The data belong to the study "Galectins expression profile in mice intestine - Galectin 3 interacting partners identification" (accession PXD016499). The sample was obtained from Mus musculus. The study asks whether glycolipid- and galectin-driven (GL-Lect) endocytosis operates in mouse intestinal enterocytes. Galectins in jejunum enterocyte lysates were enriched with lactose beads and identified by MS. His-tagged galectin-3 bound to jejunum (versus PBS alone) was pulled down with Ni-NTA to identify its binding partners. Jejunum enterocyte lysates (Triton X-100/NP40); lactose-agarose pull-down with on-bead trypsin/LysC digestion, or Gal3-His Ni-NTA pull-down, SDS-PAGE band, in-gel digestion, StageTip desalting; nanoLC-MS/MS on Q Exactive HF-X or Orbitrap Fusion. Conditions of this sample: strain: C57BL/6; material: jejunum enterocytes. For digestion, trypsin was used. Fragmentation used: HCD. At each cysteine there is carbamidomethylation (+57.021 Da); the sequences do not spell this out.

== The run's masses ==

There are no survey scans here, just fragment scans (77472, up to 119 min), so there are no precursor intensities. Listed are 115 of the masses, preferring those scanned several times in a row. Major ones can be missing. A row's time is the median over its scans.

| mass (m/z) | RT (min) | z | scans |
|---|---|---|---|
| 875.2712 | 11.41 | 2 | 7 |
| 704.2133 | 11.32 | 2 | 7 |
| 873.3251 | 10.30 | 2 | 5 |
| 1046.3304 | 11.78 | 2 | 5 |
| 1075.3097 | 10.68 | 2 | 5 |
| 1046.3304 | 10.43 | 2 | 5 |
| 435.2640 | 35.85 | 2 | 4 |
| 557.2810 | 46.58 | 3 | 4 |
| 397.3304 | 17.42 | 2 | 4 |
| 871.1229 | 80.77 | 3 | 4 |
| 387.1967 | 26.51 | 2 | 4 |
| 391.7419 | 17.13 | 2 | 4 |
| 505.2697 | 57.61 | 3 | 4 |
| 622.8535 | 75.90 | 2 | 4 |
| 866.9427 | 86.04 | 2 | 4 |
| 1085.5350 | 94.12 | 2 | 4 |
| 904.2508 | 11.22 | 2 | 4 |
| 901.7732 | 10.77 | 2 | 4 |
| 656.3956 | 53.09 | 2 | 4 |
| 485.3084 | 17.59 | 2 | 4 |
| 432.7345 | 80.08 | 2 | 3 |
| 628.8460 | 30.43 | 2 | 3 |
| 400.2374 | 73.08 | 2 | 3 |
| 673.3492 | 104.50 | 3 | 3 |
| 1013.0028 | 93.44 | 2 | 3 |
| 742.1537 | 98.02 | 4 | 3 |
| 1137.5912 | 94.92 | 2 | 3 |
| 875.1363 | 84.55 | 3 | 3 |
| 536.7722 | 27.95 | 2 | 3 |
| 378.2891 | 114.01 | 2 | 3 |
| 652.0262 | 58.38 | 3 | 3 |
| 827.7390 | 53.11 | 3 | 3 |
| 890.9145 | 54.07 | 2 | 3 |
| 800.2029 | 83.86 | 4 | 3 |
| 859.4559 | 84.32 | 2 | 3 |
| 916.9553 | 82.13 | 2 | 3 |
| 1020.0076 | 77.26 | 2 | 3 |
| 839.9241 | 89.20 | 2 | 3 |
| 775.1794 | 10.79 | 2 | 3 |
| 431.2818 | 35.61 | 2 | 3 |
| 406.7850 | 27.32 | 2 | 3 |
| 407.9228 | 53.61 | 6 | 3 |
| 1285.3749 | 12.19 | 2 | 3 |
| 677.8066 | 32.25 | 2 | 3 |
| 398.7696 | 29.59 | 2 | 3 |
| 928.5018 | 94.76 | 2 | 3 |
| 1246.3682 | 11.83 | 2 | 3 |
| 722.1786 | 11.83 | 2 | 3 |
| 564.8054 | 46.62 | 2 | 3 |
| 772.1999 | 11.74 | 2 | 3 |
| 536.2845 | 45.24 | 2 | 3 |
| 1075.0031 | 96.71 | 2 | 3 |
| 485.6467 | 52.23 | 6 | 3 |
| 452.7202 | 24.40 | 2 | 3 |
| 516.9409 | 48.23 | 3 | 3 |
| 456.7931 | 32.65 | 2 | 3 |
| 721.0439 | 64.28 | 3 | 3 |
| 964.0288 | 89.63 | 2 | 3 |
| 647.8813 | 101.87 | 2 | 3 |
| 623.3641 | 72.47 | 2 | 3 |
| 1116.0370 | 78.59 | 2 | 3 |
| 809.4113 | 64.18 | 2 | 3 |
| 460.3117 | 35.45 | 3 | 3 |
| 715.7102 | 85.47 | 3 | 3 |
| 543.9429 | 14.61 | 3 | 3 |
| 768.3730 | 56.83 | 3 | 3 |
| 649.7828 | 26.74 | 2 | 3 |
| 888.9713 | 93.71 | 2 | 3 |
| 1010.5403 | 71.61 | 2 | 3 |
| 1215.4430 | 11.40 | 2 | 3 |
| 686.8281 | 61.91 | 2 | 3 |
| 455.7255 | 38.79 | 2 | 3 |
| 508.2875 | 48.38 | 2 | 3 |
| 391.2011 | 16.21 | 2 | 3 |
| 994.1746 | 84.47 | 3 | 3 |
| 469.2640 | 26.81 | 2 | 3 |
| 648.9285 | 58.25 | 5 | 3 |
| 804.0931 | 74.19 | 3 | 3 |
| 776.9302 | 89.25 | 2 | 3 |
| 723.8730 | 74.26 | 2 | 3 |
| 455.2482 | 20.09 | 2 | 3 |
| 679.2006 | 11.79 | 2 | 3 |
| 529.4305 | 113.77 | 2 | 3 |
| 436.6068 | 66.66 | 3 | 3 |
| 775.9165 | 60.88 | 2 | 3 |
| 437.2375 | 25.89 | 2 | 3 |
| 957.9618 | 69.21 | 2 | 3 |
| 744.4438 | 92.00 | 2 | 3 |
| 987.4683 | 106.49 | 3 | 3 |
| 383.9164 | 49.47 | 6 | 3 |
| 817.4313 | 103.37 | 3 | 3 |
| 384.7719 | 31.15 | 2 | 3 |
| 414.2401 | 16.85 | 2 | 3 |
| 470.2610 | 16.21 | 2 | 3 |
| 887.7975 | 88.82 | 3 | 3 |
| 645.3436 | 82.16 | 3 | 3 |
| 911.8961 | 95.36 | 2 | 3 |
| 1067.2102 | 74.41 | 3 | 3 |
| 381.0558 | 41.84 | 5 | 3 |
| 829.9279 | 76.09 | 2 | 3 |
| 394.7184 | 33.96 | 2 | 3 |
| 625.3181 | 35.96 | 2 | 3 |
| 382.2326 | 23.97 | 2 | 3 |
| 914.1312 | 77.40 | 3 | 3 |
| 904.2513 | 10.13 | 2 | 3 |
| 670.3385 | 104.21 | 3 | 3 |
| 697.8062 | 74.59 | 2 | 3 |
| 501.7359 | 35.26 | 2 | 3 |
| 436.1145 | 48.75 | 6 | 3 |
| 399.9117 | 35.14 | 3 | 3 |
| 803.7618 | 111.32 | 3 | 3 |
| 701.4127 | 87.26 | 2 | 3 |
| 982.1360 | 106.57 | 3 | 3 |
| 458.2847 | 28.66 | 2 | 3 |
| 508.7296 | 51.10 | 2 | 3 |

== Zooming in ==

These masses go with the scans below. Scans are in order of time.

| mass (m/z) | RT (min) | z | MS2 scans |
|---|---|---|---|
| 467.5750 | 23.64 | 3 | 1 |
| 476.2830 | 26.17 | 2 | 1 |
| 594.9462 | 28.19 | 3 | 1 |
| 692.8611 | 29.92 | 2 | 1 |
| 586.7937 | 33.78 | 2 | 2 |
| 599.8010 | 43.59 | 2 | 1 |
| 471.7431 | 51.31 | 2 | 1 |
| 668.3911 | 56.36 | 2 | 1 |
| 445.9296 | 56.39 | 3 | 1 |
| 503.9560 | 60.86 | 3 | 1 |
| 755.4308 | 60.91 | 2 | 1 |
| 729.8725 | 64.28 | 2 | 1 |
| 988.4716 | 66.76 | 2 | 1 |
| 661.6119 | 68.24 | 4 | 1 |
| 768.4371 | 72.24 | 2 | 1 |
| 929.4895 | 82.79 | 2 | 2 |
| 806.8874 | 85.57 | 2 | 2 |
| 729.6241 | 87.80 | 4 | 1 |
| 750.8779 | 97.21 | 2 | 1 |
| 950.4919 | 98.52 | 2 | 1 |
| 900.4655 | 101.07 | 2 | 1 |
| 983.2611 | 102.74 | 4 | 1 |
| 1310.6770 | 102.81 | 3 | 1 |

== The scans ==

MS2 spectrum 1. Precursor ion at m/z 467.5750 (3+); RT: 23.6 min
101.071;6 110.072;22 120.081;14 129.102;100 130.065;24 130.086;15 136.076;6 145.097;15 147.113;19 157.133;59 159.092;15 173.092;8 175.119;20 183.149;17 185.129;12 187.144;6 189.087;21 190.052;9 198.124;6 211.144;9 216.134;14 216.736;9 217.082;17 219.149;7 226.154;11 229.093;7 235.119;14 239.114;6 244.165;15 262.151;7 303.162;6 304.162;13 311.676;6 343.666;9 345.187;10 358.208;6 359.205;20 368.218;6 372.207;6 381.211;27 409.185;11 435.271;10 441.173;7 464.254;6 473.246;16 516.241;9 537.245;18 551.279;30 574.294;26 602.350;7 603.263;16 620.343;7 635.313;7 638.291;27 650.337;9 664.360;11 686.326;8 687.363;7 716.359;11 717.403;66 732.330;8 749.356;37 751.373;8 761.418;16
Identified fragments: 175.119 (y1) | 262.151 (y2) | 409.185 (y3) | 537.245 (y4) | 638.291 (y5) | 751.373 (y6) | 226.154 (b2) | 464.254 (b4) | 650.337 (b5) | 345.187 (y3-CH4SO) | 473.246 (y4-CH4SO) | 574.294 (y5-CH4SO) | 101.071 (immonium Q) | 110.072 (immonium H) | 159.092 (immonium W)
Top hit: KPHTWLTQM[Oxidation]SR
Reliability: 99%

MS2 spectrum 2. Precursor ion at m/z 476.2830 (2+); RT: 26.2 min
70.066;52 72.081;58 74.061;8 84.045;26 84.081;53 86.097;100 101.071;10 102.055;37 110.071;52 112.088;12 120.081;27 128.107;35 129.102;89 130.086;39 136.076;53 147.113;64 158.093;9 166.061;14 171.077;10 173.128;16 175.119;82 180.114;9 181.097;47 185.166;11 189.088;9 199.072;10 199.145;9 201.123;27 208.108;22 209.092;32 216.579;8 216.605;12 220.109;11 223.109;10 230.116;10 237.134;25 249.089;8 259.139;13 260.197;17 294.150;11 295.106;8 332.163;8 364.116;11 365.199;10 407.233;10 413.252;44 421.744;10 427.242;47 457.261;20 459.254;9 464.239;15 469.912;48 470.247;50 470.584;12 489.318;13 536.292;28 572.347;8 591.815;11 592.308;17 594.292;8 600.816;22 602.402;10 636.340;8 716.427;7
Identified fragments: 175.119 (y1) | 489.318 (y4) | 602.402 (y5) | 158.093 (y1-NH3) | 332.163 (b3-H2O) | 223.109 (a2) | 72.081 (immonium V) | 84.081 (immonium K-NH3) | 86.097 (immonium L/I) | 112.088 (immonium R-NH3) | 136.076 (immonium Y)
Top hit: YSVIVKSR
Reliability: 90%

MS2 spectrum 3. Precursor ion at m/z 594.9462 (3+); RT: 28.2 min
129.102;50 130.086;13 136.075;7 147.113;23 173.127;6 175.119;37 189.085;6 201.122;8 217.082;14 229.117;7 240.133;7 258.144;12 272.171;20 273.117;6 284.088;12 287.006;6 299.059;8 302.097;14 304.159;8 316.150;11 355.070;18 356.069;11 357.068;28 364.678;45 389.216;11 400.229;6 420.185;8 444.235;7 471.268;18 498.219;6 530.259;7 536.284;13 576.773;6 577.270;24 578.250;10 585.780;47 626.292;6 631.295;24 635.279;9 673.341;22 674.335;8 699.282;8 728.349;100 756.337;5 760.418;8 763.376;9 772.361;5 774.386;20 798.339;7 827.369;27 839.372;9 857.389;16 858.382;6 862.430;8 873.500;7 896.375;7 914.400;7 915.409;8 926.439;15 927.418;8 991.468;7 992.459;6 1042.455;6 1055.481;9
Identified fragments: 175.119 (y1) | 272.171 (y2) | 400.229 (y3) | 471.268 (y4) | 631.295 (y5) | 316.150 (y5^2+) | 728.349 (y6) | 364.678 (y6^2+) | 857.389 (y7) | 756.337 (b8) | 827.369 (b9) | 926.439 (b10) | 1055.481 (b11) | 576.773 (b12^2+) | 763.376 (b9-CH4SO)
Top hit: KPGPGM[Oxidation]N[Deamidated]GAVEPCAQPR
Reliability: 40%
Competing matches: KP[Oxidation]GPGMN[Deamidated]GAVEPCAQPR (prob. 30%); KPGP[Oxidation]GMN[Deamidated]GAVEPCAQPR (prob. 30%)
Localization is not certain.

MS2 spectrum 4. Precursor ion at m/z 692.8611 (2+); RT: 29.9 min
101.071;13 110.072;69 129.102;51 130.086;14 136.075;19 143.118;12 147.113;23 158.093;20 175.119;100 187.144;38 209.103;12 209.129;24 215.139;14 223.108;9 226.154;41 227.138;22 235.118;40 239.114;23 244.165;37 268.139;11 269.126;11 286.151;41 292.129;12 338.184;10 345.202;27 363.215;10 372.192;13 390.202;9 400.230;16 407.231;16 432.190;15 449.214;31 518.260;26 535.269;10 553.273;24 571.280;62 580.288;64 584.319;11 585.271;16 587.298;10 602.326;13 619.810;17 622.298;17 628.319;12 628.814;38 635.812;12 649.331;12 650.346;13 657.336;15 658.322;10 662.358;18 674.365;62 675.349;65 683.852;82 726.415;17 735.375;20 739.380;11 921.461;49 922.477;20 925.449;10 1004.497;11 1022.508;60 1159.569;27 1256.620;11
Compared with scan 1, this peptide measures about 16.00 Da lighter. Shared peaks include that scan's b2, b5 and y1. Shifted by that mass: scan 1's y5 to 622.298, y6 to 735.375.
Identified fragments: 175.119 (y1) | 622.298 (y5) | 735.375 (y6) | 921.461 (y7) | 1022.508 (y8) | 1159.569 (y9) | 580.288 (y9^2+) | 1256.620 (y10) | 628.814 (y10^2+) | 226.154 (b2) | 363.215 (b3) | 650.346 (b5) | 158.093 (y1-NH3) | 1004.497 (y8-H2O) | 571.280 (y9-H2O^2+) | 619.810 (y10-H2O^2+) | 209.129 (b2-NH3) | 345.202 (b3-H2O) | 683.852 (precursor-H2O^2+) | 187.144 (internal LT-CO) | 215.139 (internal LT) | 235.118 (internal PH) | 239.114 (internal HT) | 101.071 (immonium Q) | 110.072 (immonium H)
Top hit: KPHTWLTQMSR
Reliability: 99%

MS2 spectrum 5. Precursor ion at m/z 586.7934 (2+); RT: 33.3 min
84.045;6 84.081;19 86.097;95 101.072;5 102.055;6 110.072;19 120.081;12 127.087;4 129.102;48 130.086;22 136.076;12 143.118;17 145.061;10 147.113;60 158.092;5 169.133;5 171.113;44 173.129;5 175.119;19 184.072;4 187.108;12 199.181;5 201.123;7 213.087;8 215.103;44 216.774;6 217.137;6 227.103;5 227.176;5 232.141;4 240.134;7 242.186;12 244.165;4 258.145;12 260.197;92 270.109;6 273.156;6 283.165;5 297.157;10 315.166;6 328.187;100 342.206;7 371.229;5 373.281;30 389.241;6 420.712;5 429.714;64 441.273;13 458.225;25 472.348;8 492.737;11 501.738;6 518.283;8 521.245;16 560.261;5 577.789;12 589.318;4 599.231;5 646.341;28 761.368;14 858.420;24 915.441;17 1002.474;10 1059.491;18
Identified fragments: 147.113 (y1) | 260.197 (y2) | 389.241 (y3) | 518.283 (y4) | 589.318 (y5) | 646.341 (y6) | 761.368 (y7) | 858.420 (y8) | 429.714 (y8^2+) | 915.441 (y9) | 458.225 (y9^2+) | 1002.474 (y10) | 501.738 (y10^2+) | 1059.491 (y11) | 171.113 (b2) | 258.145 (b3) | 315.166 (b4) | 129.102 (y1-H2O) | 130.086 (y1-NH3) | 242.186 (y2-H2O) | 371.229 (y3-H2O) | 420.712 (y8-H2O^2+) | 492.737 (y10-H2O^2+) | 521.245 (y11-H2O^2+) | 240.134 (b3-H2O) | 297.157 (b4-H2O) | 143.118 (a2) | 577.789 (precursor-H2O^2+) | 145.061 (internal GS) | 213.087 (internal PD) | 270.109 (internal GPD) | 599.231 (internal PDGAEE) | 84.045 (immonium E-H2O) | 84.081 (immonium K-NH3) | 86.097 (immonium L/I) | 102.055 (immonium E)
Top hit: LGSGPDGAEEIK
Reliability: 99%

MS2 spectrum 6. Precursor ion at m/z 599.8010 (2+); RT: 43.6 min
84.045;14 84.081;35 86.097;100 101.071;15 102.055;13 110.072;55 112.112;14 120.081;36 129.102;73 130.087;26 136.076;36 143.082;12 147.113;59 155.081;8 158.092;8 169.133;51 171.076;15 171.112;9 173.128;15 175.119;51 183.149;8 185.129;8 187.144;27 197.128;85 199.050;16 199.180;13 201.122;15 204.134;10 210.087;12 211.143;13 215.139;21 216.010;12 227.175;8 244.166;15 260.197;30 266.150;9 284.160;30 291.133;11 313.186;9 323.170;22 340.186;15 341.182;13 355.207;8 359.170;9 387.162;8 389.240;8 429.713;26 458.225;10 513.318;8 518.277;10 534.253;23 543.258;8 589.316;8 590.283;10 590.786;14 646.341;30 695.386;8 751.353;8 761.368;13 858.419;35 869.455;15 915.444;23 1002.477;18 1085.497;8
Identified fragments: none
Top hit: no peptide assigned

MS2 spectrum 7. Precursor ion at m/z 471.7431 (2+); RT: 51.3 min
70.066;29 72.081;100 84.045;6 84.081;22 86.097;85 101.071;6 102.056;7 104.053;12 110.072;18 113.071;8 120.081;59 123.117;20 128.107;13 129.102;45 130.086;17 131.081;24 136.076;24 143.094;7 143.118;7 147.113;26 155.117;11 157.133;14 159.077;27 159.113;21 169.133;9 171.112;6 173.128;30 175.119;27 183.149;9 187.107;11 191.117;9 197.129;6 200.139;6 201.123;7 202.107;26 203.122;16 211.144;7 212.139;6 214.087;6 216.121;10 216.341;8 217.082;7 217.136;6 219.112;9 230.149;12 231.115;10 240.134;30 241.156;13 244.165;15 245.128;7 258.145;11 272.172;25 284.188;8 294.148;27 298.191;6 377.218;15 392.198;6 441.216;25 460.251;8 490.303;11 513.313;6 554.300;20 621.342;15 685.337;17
Identified fragments: 147.113 (y1) | 294.148 (y2) | 441.216 (y3) | 554.300 (y4) | 685.337 (y5) | 159.077 (b2) | 258.145 (b3) | 129.102 (y1-H2O) | 130.086 (y1-NH3) | 377.218 (y3-CH4SO) | 490.303 (y4-CH4SO) | 621.342 (y5-CH4SO) | 240.134 (b3-H2O) | 131.081 (a2) | 230.149 (a3) | 159.113 (internal SV-CO) | 187.107 (internal SV) | 203.122 (internal VM-CO) | 231.115 (internal VM) | 392.198 (internal MLF) | 72.081 (immonium V) | 84.081 (immonium K-NH3) | 86.097 (immonium L/I) | 104.053 (immonium M) | 120.081 (immonium F)
Top hit: ASVMLFM[Oxidation]K
Reliability: 99%

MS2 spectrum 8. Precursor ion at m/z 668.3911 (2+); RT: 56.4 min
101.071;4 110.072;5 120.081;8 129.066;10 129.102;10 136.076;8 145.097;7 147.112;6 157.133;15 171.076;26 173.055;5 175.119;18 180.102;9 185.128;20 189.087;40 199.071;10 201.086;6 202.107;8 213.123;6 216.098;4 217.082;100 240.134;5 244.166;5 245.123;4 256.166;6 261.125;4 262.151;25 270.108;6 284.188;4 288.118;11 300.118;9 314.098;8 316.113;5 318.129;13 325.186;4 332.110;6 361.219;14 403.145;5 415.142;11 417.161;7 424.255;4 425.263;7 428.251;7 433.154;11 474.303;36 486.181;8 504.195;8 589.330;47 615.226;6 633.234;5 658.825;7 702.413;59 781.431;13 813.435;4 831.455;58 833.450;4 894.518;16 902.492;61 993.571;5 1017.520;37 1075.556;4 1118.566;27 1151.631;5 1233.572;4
Identified fragments: 175.119 (y1) | 425.263 (y3) | 781.431 (y6) | 894.518 (y7) | 993.571 (y8) | 185.128 (b2) | 256.166 (b3) | 325.186 (b4-H2O) | 424.255 (b5-H2O) | 157.133 (a2) | 101.071 (immonium Q) | 110.072 (immonium H)
Top hit: ALASVLLQDHIR
Reliability: 90%
Likely also present: TDTDAELDLVSR/2 at m/z 667.83, with 217.082 (b2) | 262.151 (y2) | 318.129 (b3) | 361.219 (y3) | 433.154 (b4) | 474.303 (y4) | 504.195 (b5) | 589.330 (y5) | 633.234 (b6) | 702.413 (y6) | 831.455 (y7) | 902.492 (y8) | 1017.520 (y9) | 1118.566 (y10)

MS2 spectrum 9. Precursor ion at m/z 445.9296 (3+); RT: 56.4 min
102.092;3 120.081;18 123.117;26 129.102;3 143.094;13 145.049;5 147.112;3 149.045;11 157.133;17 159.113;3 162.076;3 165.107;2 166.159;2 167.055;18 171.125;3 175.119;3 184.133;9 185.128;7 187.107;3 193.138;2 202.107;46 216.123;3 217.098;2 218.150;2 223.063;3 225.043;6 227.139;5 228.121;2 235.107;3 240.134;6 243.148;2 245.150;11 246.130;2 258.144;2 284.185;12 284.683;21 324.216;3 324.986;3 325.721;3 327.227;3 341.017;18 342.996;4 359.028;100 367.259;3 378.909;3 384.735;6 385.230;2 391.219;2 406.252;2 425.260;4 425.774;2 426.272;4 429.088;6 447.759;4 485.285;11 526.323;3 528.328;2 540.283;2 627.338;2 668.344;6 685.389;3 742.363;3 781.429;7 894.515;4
The same neutral mass as scan 8, at another charge and at about the same time. Recurring here: scan 8's b2, y1, y3, y6 and y7.
Identified fragments: 175.119 (y1) | 425.260 (y3) | 540.283 (y4) | 668.344 (y5) | 781.429 (y6) | 391.219 (y6^2+) | 894.515 (y7) | 447.759 (y7^2+) | 185.128 (b2) | 157.133 (a2)
Top hit: ALASVLLQDHIR
Reliability: 90%

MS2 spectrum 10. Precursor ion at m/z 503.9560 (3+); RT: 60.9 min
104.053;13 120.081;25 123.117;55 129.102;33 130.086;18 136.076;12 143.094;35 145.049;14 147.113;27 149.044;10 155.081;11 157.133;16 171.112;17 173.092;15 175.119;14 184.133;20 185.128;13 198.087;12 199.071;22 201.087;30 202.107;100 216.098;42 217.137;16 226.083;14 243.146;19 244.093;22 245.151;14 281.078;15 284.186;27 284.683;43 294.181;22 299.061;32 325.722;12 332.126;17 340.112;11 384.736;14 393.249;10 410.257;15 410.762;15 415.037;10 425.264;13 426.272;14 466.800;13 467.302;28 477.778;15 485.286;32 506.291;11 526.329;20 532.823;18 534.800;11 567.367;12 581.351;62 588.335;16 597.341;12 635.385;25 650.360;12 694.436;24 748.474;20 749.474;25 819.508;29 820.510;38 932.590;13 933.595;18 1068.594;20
Identified fragments: 175.119 (y1) | 425.264 (y3) | 581.351 (y5) | 694.436 (y6) | 477.778 (y8^2+) | 506.291 (y9^2+) | 1068.594 (y10) | 534.800 (y10^2+) | 171.112 (b2) | 136.076 (immonium Y)
Top hit: LGSALGGPYLGVHLR
Reliability: 90%
Likely also present: NEAEMLAINKVFK/3 at m/z 502.94, with 147.113 (y1) | 244.093 (b2) | 294.181 (y2) | 393.249 (y3) | 635.385 (y5) | 748.474 (y6) | 819.508 (y7) | 932.590 (y8)

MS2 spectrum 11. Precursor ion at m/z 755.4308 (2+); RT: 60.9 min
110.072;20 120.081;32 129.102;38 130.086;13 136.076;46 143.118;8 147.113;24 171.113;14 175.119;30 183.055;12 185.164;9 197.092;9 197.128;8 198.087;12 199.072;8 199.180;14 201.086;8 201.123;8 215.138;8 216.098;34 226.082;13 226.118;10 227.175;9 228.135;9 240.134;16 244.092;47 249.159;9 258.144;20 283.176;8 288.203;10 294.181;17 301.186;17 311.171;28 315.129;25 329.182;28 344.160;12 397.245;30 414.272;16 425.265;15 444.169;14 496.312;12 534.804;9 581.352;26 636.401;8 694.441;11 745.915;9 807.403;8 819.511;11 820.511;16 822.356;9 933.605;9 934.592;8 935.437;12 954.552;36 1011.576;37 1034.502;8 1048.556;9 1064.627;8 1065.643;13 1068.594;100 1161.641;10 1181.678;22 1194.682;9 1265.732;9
The same neutral mass as scan 10, in a different charge state and at about the same time. The peaks in common include that scan's b2, y1, y3, y5, y6, y10 and y10^2+.
Identified fragments: 175.119 (y1) | 288.203 (y2) | 425.265 (y3) | 581.352 (y5) | 694.441 (y6) | 954.552 (y8) | 1011.576 (y9) | 1068.594 (y10) | 534.804 (y10^2+) | 1181.678 (y11) | 171.113 (b2) | 258.144 (b3) | 329.182 (b4) | 240.134 (b3-H2O) | 311.171 (b4-H2O) | 143.118 (a2) | 301.186 (a4) | 198.087 (internal GSA-H2O) | 216.098 (internal GSA) | 228.135 (internal LGG) | 110.072 (immonium H) | 136.076 (immonium Y)
Top hit: LGSALGGPYLGVHLR
Reliability: 99%

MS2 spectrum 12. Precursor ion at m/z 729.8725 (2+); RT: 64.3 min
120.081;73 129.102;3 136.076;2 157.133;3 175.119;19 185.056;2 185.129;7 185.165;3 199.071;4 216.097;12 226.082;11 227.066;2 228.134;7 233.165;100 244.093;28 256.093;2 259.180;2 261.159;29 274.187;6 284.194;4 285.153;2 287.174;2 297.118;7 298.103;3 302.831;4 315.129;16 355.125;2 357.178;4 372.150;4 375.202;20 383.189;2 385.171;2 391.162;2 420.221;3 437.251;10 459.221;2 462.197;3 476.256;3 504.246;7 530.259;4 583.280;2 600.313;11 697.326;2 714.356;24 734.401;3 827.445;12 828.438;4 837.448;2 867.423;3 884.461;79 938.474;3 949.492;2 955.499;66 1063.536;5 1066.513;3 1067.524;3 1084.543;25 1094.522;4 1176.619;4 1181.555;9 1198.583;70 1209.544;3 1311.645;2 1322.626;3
Identified fragments: 175.119 (y1) | 274.187 (y2) | 437.251 (y3) | 600.313 (y4) | 714.356 (y5) | 827.445 (y6) | 884.461 (y7) | 955.499 (y8) | 1084.543 (y9) | 1198.583 (y10) | 261.159 (b2) | 375.202 (b3) | 504.246 (b4) | 420.221 (y3-NH3) | 697.326 (y5-NH3) | 938.474 (y8-NH3) | 1067.524 (y9-NH3) | 1181.555 (y10-NH3) | 233.165 (a2) | 216.097 (internal NE-CO) | 226.082 (internal NE-H2O) | 228.134 (internal IN) | 244.093 (internal NE) | 285.153 (internal GLN) | 297.118 (internal NEA-H2O) | 315.129 (internal NEA) | 357.178 (internal INE) | 372.150 (internal NEAG) | 120.081 (immonium F) | 136.076 (immonium Y)
Top hit: FINEAGLNYYVR
Reliability: 99%
Likely also present: ALVINTNPVEVYK/2 at m/z 730.41, with 185.129 (b2) | 284.194 (b3) | 949.492 (y8) | 1063.536 (y9) | 1176.619 (y10)

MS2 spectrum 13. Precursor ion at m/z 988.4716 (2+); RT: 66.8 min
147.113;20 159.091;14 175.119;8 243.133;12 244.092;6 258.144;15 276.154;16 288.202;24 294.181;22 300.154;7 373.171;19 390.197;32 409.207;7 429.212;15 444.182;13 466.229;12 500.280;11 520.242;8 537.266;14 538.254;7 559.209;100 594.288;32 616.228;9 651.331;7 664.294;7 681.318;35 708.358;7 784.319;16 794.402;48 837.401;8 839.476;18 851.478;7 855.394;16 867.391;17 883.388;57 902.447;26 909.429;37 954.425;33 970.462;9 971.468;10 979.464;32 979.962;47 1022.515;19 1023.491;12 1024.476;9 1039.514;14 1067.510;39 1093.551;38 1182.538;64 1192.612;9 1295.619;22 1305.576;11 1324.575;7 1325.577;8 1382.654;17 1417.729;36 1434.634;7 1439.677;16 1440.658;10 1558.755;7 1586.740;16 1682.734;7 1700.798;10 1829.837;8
Identified fragments: 147.113 (y1) | 276.154 (y2) | 390.197 (y3) | 537.266 (y4) | 594.288 (y5) | 681.318 (y6) | 794.402 (y7) | 909.429 (y8) | 1022.515 (y9) | 1093.551 (y10) | 1192.612 (y11) | 1417.729 (y14) | 902.447 (y17^2+) | 444.182 (b4) | 559.209 (b5) | 616.228 (b6) | 784.319 (b8) | 883.388 (b9) | 954.425 (b10) | 1067.510 (b11) | 1182.538 (b12) | 1295.619 (b13) | 1382.654 (b14) | 1439.677 (b15) | 1586.740 (b16) | 1700.798 (b17) | 1829.837 (b18) | 258.144 (y2-H2O) | 373.171 (y3-NH3) | 520.242 (y4-NH3) | 664.294 (y6-NH3) | 855.394 (a9) | 1039.514 (a11) | 1558.755 (a16) | 979.464 (precursor-H2O^2+) | 979.962 (precursor-NH3^2+) | 244.092 (internal NE) | 300.154 (internal AID)
Top hit: GDRDDGPAVAIDLSGFNEK
Reliability: 99%

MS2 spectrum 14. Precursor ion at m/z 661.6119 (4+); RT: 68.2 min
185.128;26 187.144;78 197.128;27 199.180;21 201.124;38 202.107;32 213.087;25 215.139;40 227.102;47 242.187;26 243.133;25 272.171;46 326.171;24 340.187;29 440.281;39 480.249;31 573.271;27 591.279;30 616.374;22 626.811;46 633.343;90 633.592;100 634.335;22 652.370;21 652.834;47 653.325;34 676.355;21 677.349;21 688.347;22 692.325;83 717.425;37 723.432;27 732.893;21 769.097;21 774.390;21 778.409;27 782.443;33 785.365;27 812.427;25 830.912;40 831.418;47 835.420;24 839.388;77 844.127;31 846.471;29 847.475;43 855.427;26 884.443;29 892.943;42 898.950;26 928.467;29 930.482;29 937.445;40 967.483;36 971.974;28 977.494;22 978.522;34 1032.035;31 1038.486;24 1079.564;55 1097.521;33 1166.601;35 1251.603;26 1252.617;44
Identified fragments: 480.249 (y4) | 692.325 (y6) | 839.388 (y7) | 967.483 (y8) | 812.427 (y14^2+) | 1032.035 (y18^2+) | 844.127 (y22^3+) | 633.343 (y22^4+) | 340.187 (b3) | 732.893 (b13^2+) | 782.443 (b14^2+) | 633.592 (y22^4+ isotope)
Top hit: LPELKPVDKESEVVLKFPDGFEK
Reliability: 90%

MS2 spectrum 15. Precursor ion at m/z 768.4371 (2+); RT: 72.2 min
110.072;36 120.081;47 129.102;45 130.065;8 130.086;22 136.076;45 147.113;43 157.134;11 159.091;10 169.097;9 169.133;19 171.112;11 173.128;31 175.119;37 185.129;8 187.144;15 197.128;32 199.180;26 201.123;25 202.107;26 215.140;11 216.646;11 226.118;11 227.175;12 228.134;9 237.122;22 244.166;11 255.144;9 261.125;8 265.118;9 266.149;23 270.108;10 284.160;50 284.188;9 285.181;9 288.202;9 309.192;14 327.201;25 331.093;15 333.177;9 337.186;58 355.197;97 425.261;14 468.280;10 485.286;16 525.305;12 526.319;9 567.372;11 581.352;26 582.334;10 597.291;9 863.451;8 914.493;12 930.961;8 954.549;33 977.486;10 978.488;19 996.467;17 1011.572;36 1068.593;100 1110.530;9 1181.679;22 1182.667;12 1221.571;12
Against scan 11, the neutral mass is about 26.01 Da heavier. Shared peaks include that scan's y1, y2, y3, y5, y8, y9, y10 and y11. Shifted by that mass: that scan's b2 to 197.128, b3 to 284.160, b4 to 355.197.
Identified fragments: 175.119 (y1) | 288.202 (y2) | 425.261 (y3) | 581.352 (y5) | 954.549 (y8) | 1011.572 (y9) | 1068.593 (y10) | 1181.679 (y11) | 197.128 (b2) | 284.160 (b3) | 355.197 (b4) | 468.280 (b5) | 525.305 (b6) | 266.149 (b3-H2O) | 337.186 (b4-H2O) | 169.133 (a2) | 327.201 (a4) | 157.134 (internal AL-CO) | 171.112 (internal LG) | 185.129 (internal AL) | 228.134 (internal LGG) | 261.125 (internal PY) | 110.072 (immonium H) | 136.076 (immonium Y)
Top hit: [Delta:H(2)C(2)]-LGSALGGPYLGVHLR
Reliability: 85%

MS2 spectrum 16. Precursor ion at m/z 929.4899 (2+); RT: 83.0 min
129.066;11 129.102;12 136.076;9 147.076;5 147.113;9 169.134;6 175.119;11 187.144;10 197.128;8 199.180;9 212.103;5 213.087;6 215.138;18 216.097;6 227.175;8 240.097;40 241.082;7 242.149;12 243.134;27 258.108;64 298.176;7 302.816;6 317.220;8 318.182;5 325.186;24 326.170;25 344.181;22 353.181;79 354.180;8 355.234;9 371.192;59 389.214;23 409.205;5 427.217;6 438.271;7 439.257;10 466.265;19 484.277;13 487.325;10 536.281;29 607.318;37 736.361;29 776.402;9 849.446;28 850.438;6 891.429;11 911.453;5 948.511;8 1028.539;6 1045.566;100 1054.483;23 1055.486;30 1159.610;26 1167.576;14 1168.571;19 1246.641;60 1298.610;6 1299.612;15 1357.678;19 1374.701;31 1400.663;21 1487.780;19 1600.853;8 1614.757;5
Identified fragments: 147.113 (y1) | 389.214 (y4) | 536.281 (y5) | 607.318 (y6) | 736.361 (y7) | 849.446 (y8) | 948.511 (y9) | 1045.566 (y10) | 1159.610 (y11) | 1246.641 (y12) | 1374.701 (y13) | 1487.780 (y14) | 1600.853 (y15) | 258.108 (b2) | 371.192 (b3) | 484.277 (b4) | 129.102 (y1-H2O) | 1028.539 (y10-NH3) | 1357.678 (y13-NH3) | 240.097 (b2-H2O) | 241.082 (b2-NH3) | 353.181 (b3-H2O) | 466.265 (b4-H2O) | 169.134 (internal PV-CO) | 197.128 (internal PV) | 199.180 (internal LL-CO) | 212.103 (internal NP) | 216.097 (internal QS) | 227.175 (internal LL) | 242.149 (internal QL) | 355.234 (internal QLL) | 439.257 (internal PVLE)
Top hit: EQLLQSNPVLEAFGNAK
Reliability: 99%
Likely also present: IETITMIYDCEGLGLK/2 at m/z 928.46, with 243.134 (b2) | 317.220 (y3) | 344.181 (b3) | 487.325 (y5) | 1054.483 (y9) | 1167.576 (y10) | 1298.610 (y11)

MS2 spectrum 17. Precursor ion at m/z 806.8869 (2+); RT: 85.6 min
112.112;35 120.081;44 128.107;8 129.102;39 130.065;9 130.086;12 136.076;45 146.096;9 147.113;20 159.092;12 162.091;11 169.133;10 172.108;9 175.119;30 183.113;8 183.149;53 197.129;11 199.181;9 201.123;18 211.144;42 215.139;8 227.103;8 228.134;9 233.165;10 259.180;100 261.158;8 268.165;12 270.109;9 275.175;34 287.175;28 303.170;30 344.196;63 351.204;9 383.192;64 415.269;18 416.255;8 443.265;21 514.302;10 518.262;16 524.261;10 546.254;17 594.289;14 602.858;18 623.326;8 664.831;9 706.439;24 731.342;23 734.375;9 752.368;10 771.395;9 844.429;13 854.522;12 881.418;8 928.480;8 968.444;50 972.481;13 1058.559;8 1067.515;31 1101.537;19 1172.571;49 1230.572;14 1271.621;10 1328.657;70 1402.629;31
Identified fragments: 175.119 (y1) | 524.261 (y3) | 623.326 (y4) | 752.368 (y5) | 881.418 (y6) | 968.444 (y7) | 1067.515 (y8) | 1230.572 (y9) | 1402.629 (y11) | 211.144 (b2) | 268.165 (b3) | 383.192 (b4) | 546.254 (b5) | 112.112 (a1) | 183.149 (a2) | 518.262 (a5) | 136.076 (immonium Y) | 159.092 (immonium W)
Top hit: [Delta:H(2)C(2)]-IAGDYVSEEVWYR
Reliability: 85%

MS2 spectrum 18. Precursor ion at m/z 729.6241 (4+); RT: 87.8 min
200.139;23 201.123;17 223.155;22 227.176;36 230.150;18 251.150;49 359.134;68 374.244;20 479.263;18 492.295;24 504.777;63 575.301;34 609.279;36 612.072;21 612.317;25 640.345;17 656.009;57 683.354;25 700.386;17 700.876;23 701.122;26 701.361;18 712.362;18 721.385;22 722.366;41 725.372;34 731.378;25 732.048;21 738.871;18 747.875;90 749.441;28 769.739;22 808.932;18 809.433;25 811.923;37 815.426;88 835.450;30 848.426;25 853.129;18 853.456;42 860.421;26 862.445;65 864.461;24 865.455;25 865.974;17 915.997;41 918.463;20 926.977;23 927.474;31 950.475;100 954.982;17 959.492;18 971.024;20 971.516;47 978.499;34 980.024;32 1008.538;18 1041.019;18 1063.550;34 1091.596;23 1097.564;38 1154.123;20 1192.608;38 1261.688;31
Identified fragments: 374.244 (y3) | 1008.538 (y8) | 504.777 (y8^2+) | 683.354 (y11^2+) | 747.875 (y12^2+) | 811.923 (y13^2+) | 862.445 (y14^2+) | 575.301 (y14^3+) | 926.977 (y15^2+) | 656.009 (y16^3+) | 1041.019 (y17^2+) | 1097.564 (y18^2+) | 732.048 (y18^3+) | 1154.123 (y19^2+) | 769.739 (y19^3+) | 815.426 (y20^3+) | 853.129 (y21^3+) | 359.134 (b3) | 609.279 (b5) | 722.366 (b6) | 835.450 (b7) | 950.475 (b8) | 1063.550 (b9) | 1192.608 (b10) | 738.871 (y12-H2O^2+) | 918.463 (y15-NH3^2+) | 725.372 (precursor-NH3^4+) | 223.155 (internal LH-CO) | 230.150 (internal TK) | 251.150 (internal LH) | 479.263 (internal HLLD) | 927.474 (y15^2+ isotope)
Top hit: DGWLHLLDIETKEELDSYRLDNIK
Reliability: 99%
Likely also present: LLQTIAFHGLLNDGTVGIFR/3 at m/z 729.08, with 227.176 (b2) | 492.295 (y4) | 864.461 (y8) | 978.499 (y9) | 1261.688 (y12)

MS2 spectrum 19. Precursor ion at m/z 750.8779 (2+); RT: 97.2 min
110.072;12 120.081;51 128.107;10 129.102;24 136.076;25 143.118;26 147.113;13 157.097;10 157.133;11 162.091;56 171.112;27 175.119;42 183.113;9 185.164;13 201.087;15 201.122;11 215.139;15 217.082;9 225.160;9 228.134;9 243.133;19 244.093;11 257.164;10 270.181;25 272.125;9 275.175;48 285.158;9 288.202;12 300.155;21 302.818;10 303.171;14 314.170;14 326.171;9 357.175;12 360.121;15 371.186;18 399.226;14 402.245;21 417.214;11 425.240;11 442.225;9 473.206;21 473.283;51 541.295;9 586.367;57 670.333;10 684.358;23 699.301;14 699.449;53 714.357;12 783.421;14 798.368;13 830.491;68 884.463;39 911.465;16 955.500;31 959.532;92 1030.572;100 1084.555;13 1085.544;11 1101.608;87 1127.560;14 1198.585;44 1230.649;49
Relative to scan 12, this peptide measures about 42.01 Da heavier. Shared peaks include scan 12's y1, y5, y7, y8 and y10. Moved by the same mass: that scan's b2 to 303.171, b3 to 417.214.
Identified fragments: 175.119 (y1) | 714.357 (y5) | 884.463 (y7) | 955.500 (y8) | 1198.585 (y10) | 303.171 (b2) | 417.214 (b3) | 257.164 (y2-NH3) | 285.158 (b2-H2O) | 162.091 (a1) | 275.175 (a2) | 357.175 (internal INE) | 120.081 (immonium F) | 136.076 (immonium Y)
Top hit: [Acetyl]-FINEAGLNYYVR
Reliability: 70%

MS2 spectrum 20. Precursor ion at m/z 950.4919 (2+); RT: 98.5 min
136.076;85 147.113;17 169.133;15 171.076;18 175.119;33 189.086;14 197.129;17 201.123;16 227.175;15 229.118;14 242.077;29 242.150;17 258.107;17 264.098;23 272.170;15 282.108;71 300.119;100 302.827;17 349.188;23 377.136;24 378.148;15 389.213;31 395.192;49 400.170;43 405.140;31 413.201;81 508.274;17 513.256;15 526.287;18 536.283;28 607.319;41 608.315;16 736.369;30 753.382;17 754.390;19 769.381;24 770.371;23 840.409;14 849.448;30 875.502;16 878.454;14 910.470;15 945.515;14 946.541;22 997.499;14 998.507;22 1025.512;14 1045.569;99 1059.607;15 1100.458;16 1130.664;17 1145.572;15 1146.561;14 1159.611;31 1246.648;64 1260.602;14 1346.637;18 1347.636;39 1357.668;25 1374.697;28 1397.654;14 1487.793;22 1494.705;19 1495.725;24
Relative to scan 16, this peptide measures about 42.00 Da heavier. The peaks in common include scan 16's y6, y7, y8, y10, y11, y12, y13 and y14. Shifted by that mass: scan 16's b2 to 300.119, b3 to 413.201, b4 to 526.287.
Identified fragments: 147.113 (y1) | 389.213 (y4) | 536.283 (y5) | 607.319 (y6) | 736.369 (y7) | 849.448 (y8) | 1045.569 (y10) | 1159.611 (y11) | 1246.648 (y12) | 1374.697 (y13) | 1487.793 (y14) | 300.119 (b2) | 413.201 (b3) | 526.287 (b4) | 201.123 (y2-NH3) | 1357.668 (y13-NH3) | 282.108 (b2-H2O) | 395.192 (b3-H2O) | 508.274 (b4-H2O) | 169.133 (internal PV-CO) | 197.129 (internal PV) | 227.175 (internal LL) | 242.150 (internal QL)
Top hit: [Acetyl]-EQLLQSNPVLEAFGNAK
Reliability: 75%

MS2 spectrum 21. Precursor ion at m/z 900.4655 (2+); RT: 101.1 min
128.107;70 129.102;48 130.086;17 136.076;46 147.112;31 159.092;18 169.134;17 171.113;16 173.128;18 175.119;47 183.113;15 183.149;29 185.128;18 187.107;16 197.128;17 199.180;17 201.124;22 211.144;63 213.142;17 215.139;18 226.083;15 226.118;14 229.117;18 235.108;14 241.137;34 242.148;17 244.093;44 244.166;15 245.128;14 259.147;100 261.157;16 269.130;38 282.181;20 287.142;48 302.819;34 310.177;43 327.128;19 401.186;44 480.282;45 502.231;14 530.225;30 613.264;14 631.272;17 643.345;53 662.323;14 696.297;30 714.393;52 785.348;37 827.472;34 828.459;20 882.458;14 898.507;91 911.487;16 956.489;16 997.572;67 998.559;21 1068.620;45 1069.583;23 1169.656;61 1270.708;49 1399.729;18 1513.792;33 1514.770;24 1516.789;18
Identified fragments: 147.112 (y1) | 310.177 (y2) | 480.282 (y4) | 643.345 (y5) | 714.393 (y6) | 827.472 (y7) | 898.507 (y8) | 997.572 (y9) | 1068.620 (y10) | 1169.656 (y11) | 1270.708 (y12) | 1399.729 (y13) | 1513.792 (y14) | 287.142 (b2) | 401.186 (b3) | 530.225 (b4) | 631.272 (b5) | 129.102 (y1-H2O) | 130.086 (y1-NH3) | 269.130 (b2-H2O) | 613.264 (b5-H2O) | 785.348 (b7-H2O) | 128.107 (a1) | 259.147 (a2) | 502.231 (a4) | 171.113 (internal AV) | 185.128 (internal AL) | 226.083 (internal NE-H2O) | 235.108 (internal AY) | 242.148 (internal AVA) | 244.093 (internal NE) | 136.076 (immonium Y)
Top hit: [Acetyl]-LMNETTAVALAYGIYK
Reliability: 80%

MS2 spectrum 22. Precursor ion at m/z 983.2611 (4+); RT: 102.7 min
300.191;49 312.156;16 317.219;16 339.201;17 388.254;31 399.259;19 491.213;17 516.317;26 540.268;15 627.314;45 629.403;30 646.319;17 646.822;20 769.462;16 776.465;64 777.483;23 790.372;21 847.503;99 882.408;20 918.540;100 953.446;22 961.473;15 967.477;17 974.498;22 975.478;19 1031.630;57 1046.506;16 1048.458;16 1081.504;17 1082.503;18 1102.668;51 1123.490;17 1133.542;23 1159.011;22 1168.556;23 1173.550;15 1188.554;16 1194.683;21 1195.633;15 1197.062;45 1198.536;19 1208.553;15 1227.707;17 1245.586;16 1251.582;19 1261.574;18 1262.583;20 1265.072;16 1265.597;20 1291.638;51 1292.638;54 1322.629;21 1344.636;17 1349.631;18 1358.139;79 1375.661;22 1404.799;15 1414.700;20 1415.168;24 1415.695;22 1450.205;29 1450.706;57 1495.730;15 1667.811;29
Identified fragments: 317.219 (y3) | 388.254 (y4) | 516.317 (y5) | 629.403 (y6) | 776.465 (y7) | 847.503 (y8) | 918.540 (y9) | 1031.630 (y10) | 1102.668 (y11) | 769.462 (y16^2+) | 300.191 (b3) | 399.259 (b4) | 1667.811 (b15) | 1168.556 (b21^2+) | 1197.062 (b22^2+) | 1245.586 (b23^2+) | 1322.629 (b25^2+) | 1358.139 (b26^2+) | 1414.700 (b27^2+) | 1450.205 (b28^2+) | 1188.554 (b22-NH3^2+) | 1349.631 (b26-NH3^2+) | 339.201 (internal PGAI) | 1450.706 (b28^2+ isotope)
Top hit: SVLVTTGFPTHFNHEPPEETDGPPGAIALAAFLQALGK
Reliability: 90%
Likely also present: VGNIEYFGMGGYYGFPLQYYPYYGK/3 at m/z 982.79, with 627.314 (y5) | 953.446 (y7) | 1081.504 (y8) | 1291.638 (y10) | 1495.730 (y12)

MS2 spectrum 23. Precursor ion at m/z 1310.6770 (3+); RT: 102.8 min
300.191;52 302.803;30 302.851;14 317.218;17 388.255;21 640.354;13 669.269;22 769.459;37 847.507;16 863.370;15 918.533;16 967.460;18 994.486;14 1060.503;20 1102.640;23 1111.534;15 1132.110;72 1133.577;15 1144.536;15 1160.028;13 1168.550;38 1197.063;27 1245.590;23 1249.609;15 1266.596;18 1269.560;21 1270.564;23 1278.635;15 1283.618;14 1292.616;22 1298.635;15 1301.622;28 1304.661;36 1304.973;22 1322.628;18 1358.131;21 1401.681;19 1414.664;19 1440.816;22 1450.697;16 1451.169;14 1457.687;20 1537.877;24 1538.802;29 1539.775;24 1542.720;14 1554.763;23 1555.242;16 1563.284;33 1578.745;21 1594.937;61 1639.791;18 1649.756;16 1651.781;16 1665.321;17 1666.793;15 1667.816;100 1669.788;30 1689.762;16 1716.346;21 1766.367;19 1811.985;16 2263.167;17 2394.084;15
Same neutral mass as scan 22, at another charge and at about the same time. Recurring here: scan 22's b23^2+, b25^2+, b26^2+, y3, y4, y8, y9 and y16^2+.
Identified fragments: 317.218 (y3) | 388.255 (y4) | 847.507 (y8) | 918.533 (y9) | 1102.640 (y11) | 769.459 (y16^2+) | 1594.937 (y17) | 2263.167 (y23) | 1132.110 (y23^2+) | 1563.284 (y30^2+) | 1665.321 (y32^2+) | 1766.367 (y34^2+) | 300.191 (b3) | 1538.802 (b14) | 1667.816 (b15) | 1060.503 (b19^2+) | 1168.550 (b21^2+) | 1197.063 (b22^2+) | 1245.590 (b23^2+) | 1322.628 (b25^2+) | 1358.131 (b26^2+) | 1414.664 (b27^2+) | 1554.763 (y30-NH3^2+) | 640.354 (b7-H2O) | 1160.028 (b21-NH3^2+) | 1304.661 (precursor-H2O^3+) | 1304.973 (precursor-NH3^3+) | 669.269 (internal PPEETD)
Top hit: SVLVTTGFPTHFNHEPPEETDGPPGAIALAAFLQALGK
Reliability: 90%

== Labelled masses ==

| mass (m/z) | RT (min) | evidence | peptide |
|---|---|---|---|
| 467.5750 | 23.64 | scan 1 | KPHTWLTQM[Oxidation]SR |
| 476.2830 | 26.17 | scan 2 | YSVIVKSR |
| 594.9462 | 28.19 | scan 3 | KPGPGM[Oxidation]N[Deamidated]GAVEPCAQPR (site uncertain) |
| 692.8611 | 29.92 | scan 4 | KPHTWLTQMSR |
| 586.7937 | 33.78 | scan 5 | LGSGPDGAEEIK |
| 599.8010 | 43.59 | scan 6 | no label |
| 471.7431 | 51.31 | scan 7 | ASVMLFM[Oxidation]K |
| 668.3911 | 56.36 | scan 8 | ALASVLLQDHIR |
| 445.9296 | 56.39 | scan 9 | ALASVLLQDHIR |
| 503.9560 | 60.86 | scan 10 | LGSALGGPYLGVHLR |
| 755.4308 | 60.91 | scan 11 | LGSALGGPYLGVHLR |
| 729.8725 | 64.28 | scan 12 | FINEAGLNYYVR |
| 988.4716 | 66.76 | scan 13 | GDRDDGPAVAIDLSGFNEK |
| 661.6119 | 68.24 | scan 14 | LPELKPVDKESEVVLKFPDGFEK |
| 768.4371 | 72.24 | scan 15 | [Delta:H(2)C(2)]-LGSALGGPYLGVHLR |
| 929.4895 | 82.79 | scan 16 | EQLLQSNPVLEAFGNAK |
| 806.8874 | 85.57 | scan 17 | [Delta:H(2)C(2)]-IAGDYVSEEVWYR |
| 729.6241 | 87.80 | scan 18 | DGWLHLLDIETKEELDSYRLDNIK |
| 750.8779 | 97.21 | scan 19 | [Acetyl]-FINEAGLNYYVR (uncertain) |
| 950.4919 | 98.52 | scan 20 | [Acetyl]-EQLLQSNPVLEAFGNAK (uncertain) |
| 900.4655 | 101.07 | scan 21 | [Acetyl]-LMNETTAVALAYGIYK (uncertain) |
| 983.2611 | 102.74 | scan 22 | SVLVTTGFPTHFNHEPPEETDGPPGAIALAAFLQALGK |
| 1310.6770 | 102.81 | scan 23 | SVLVTTGFPTHFNHEPPEETDGPPGAIALAAFLQALGK |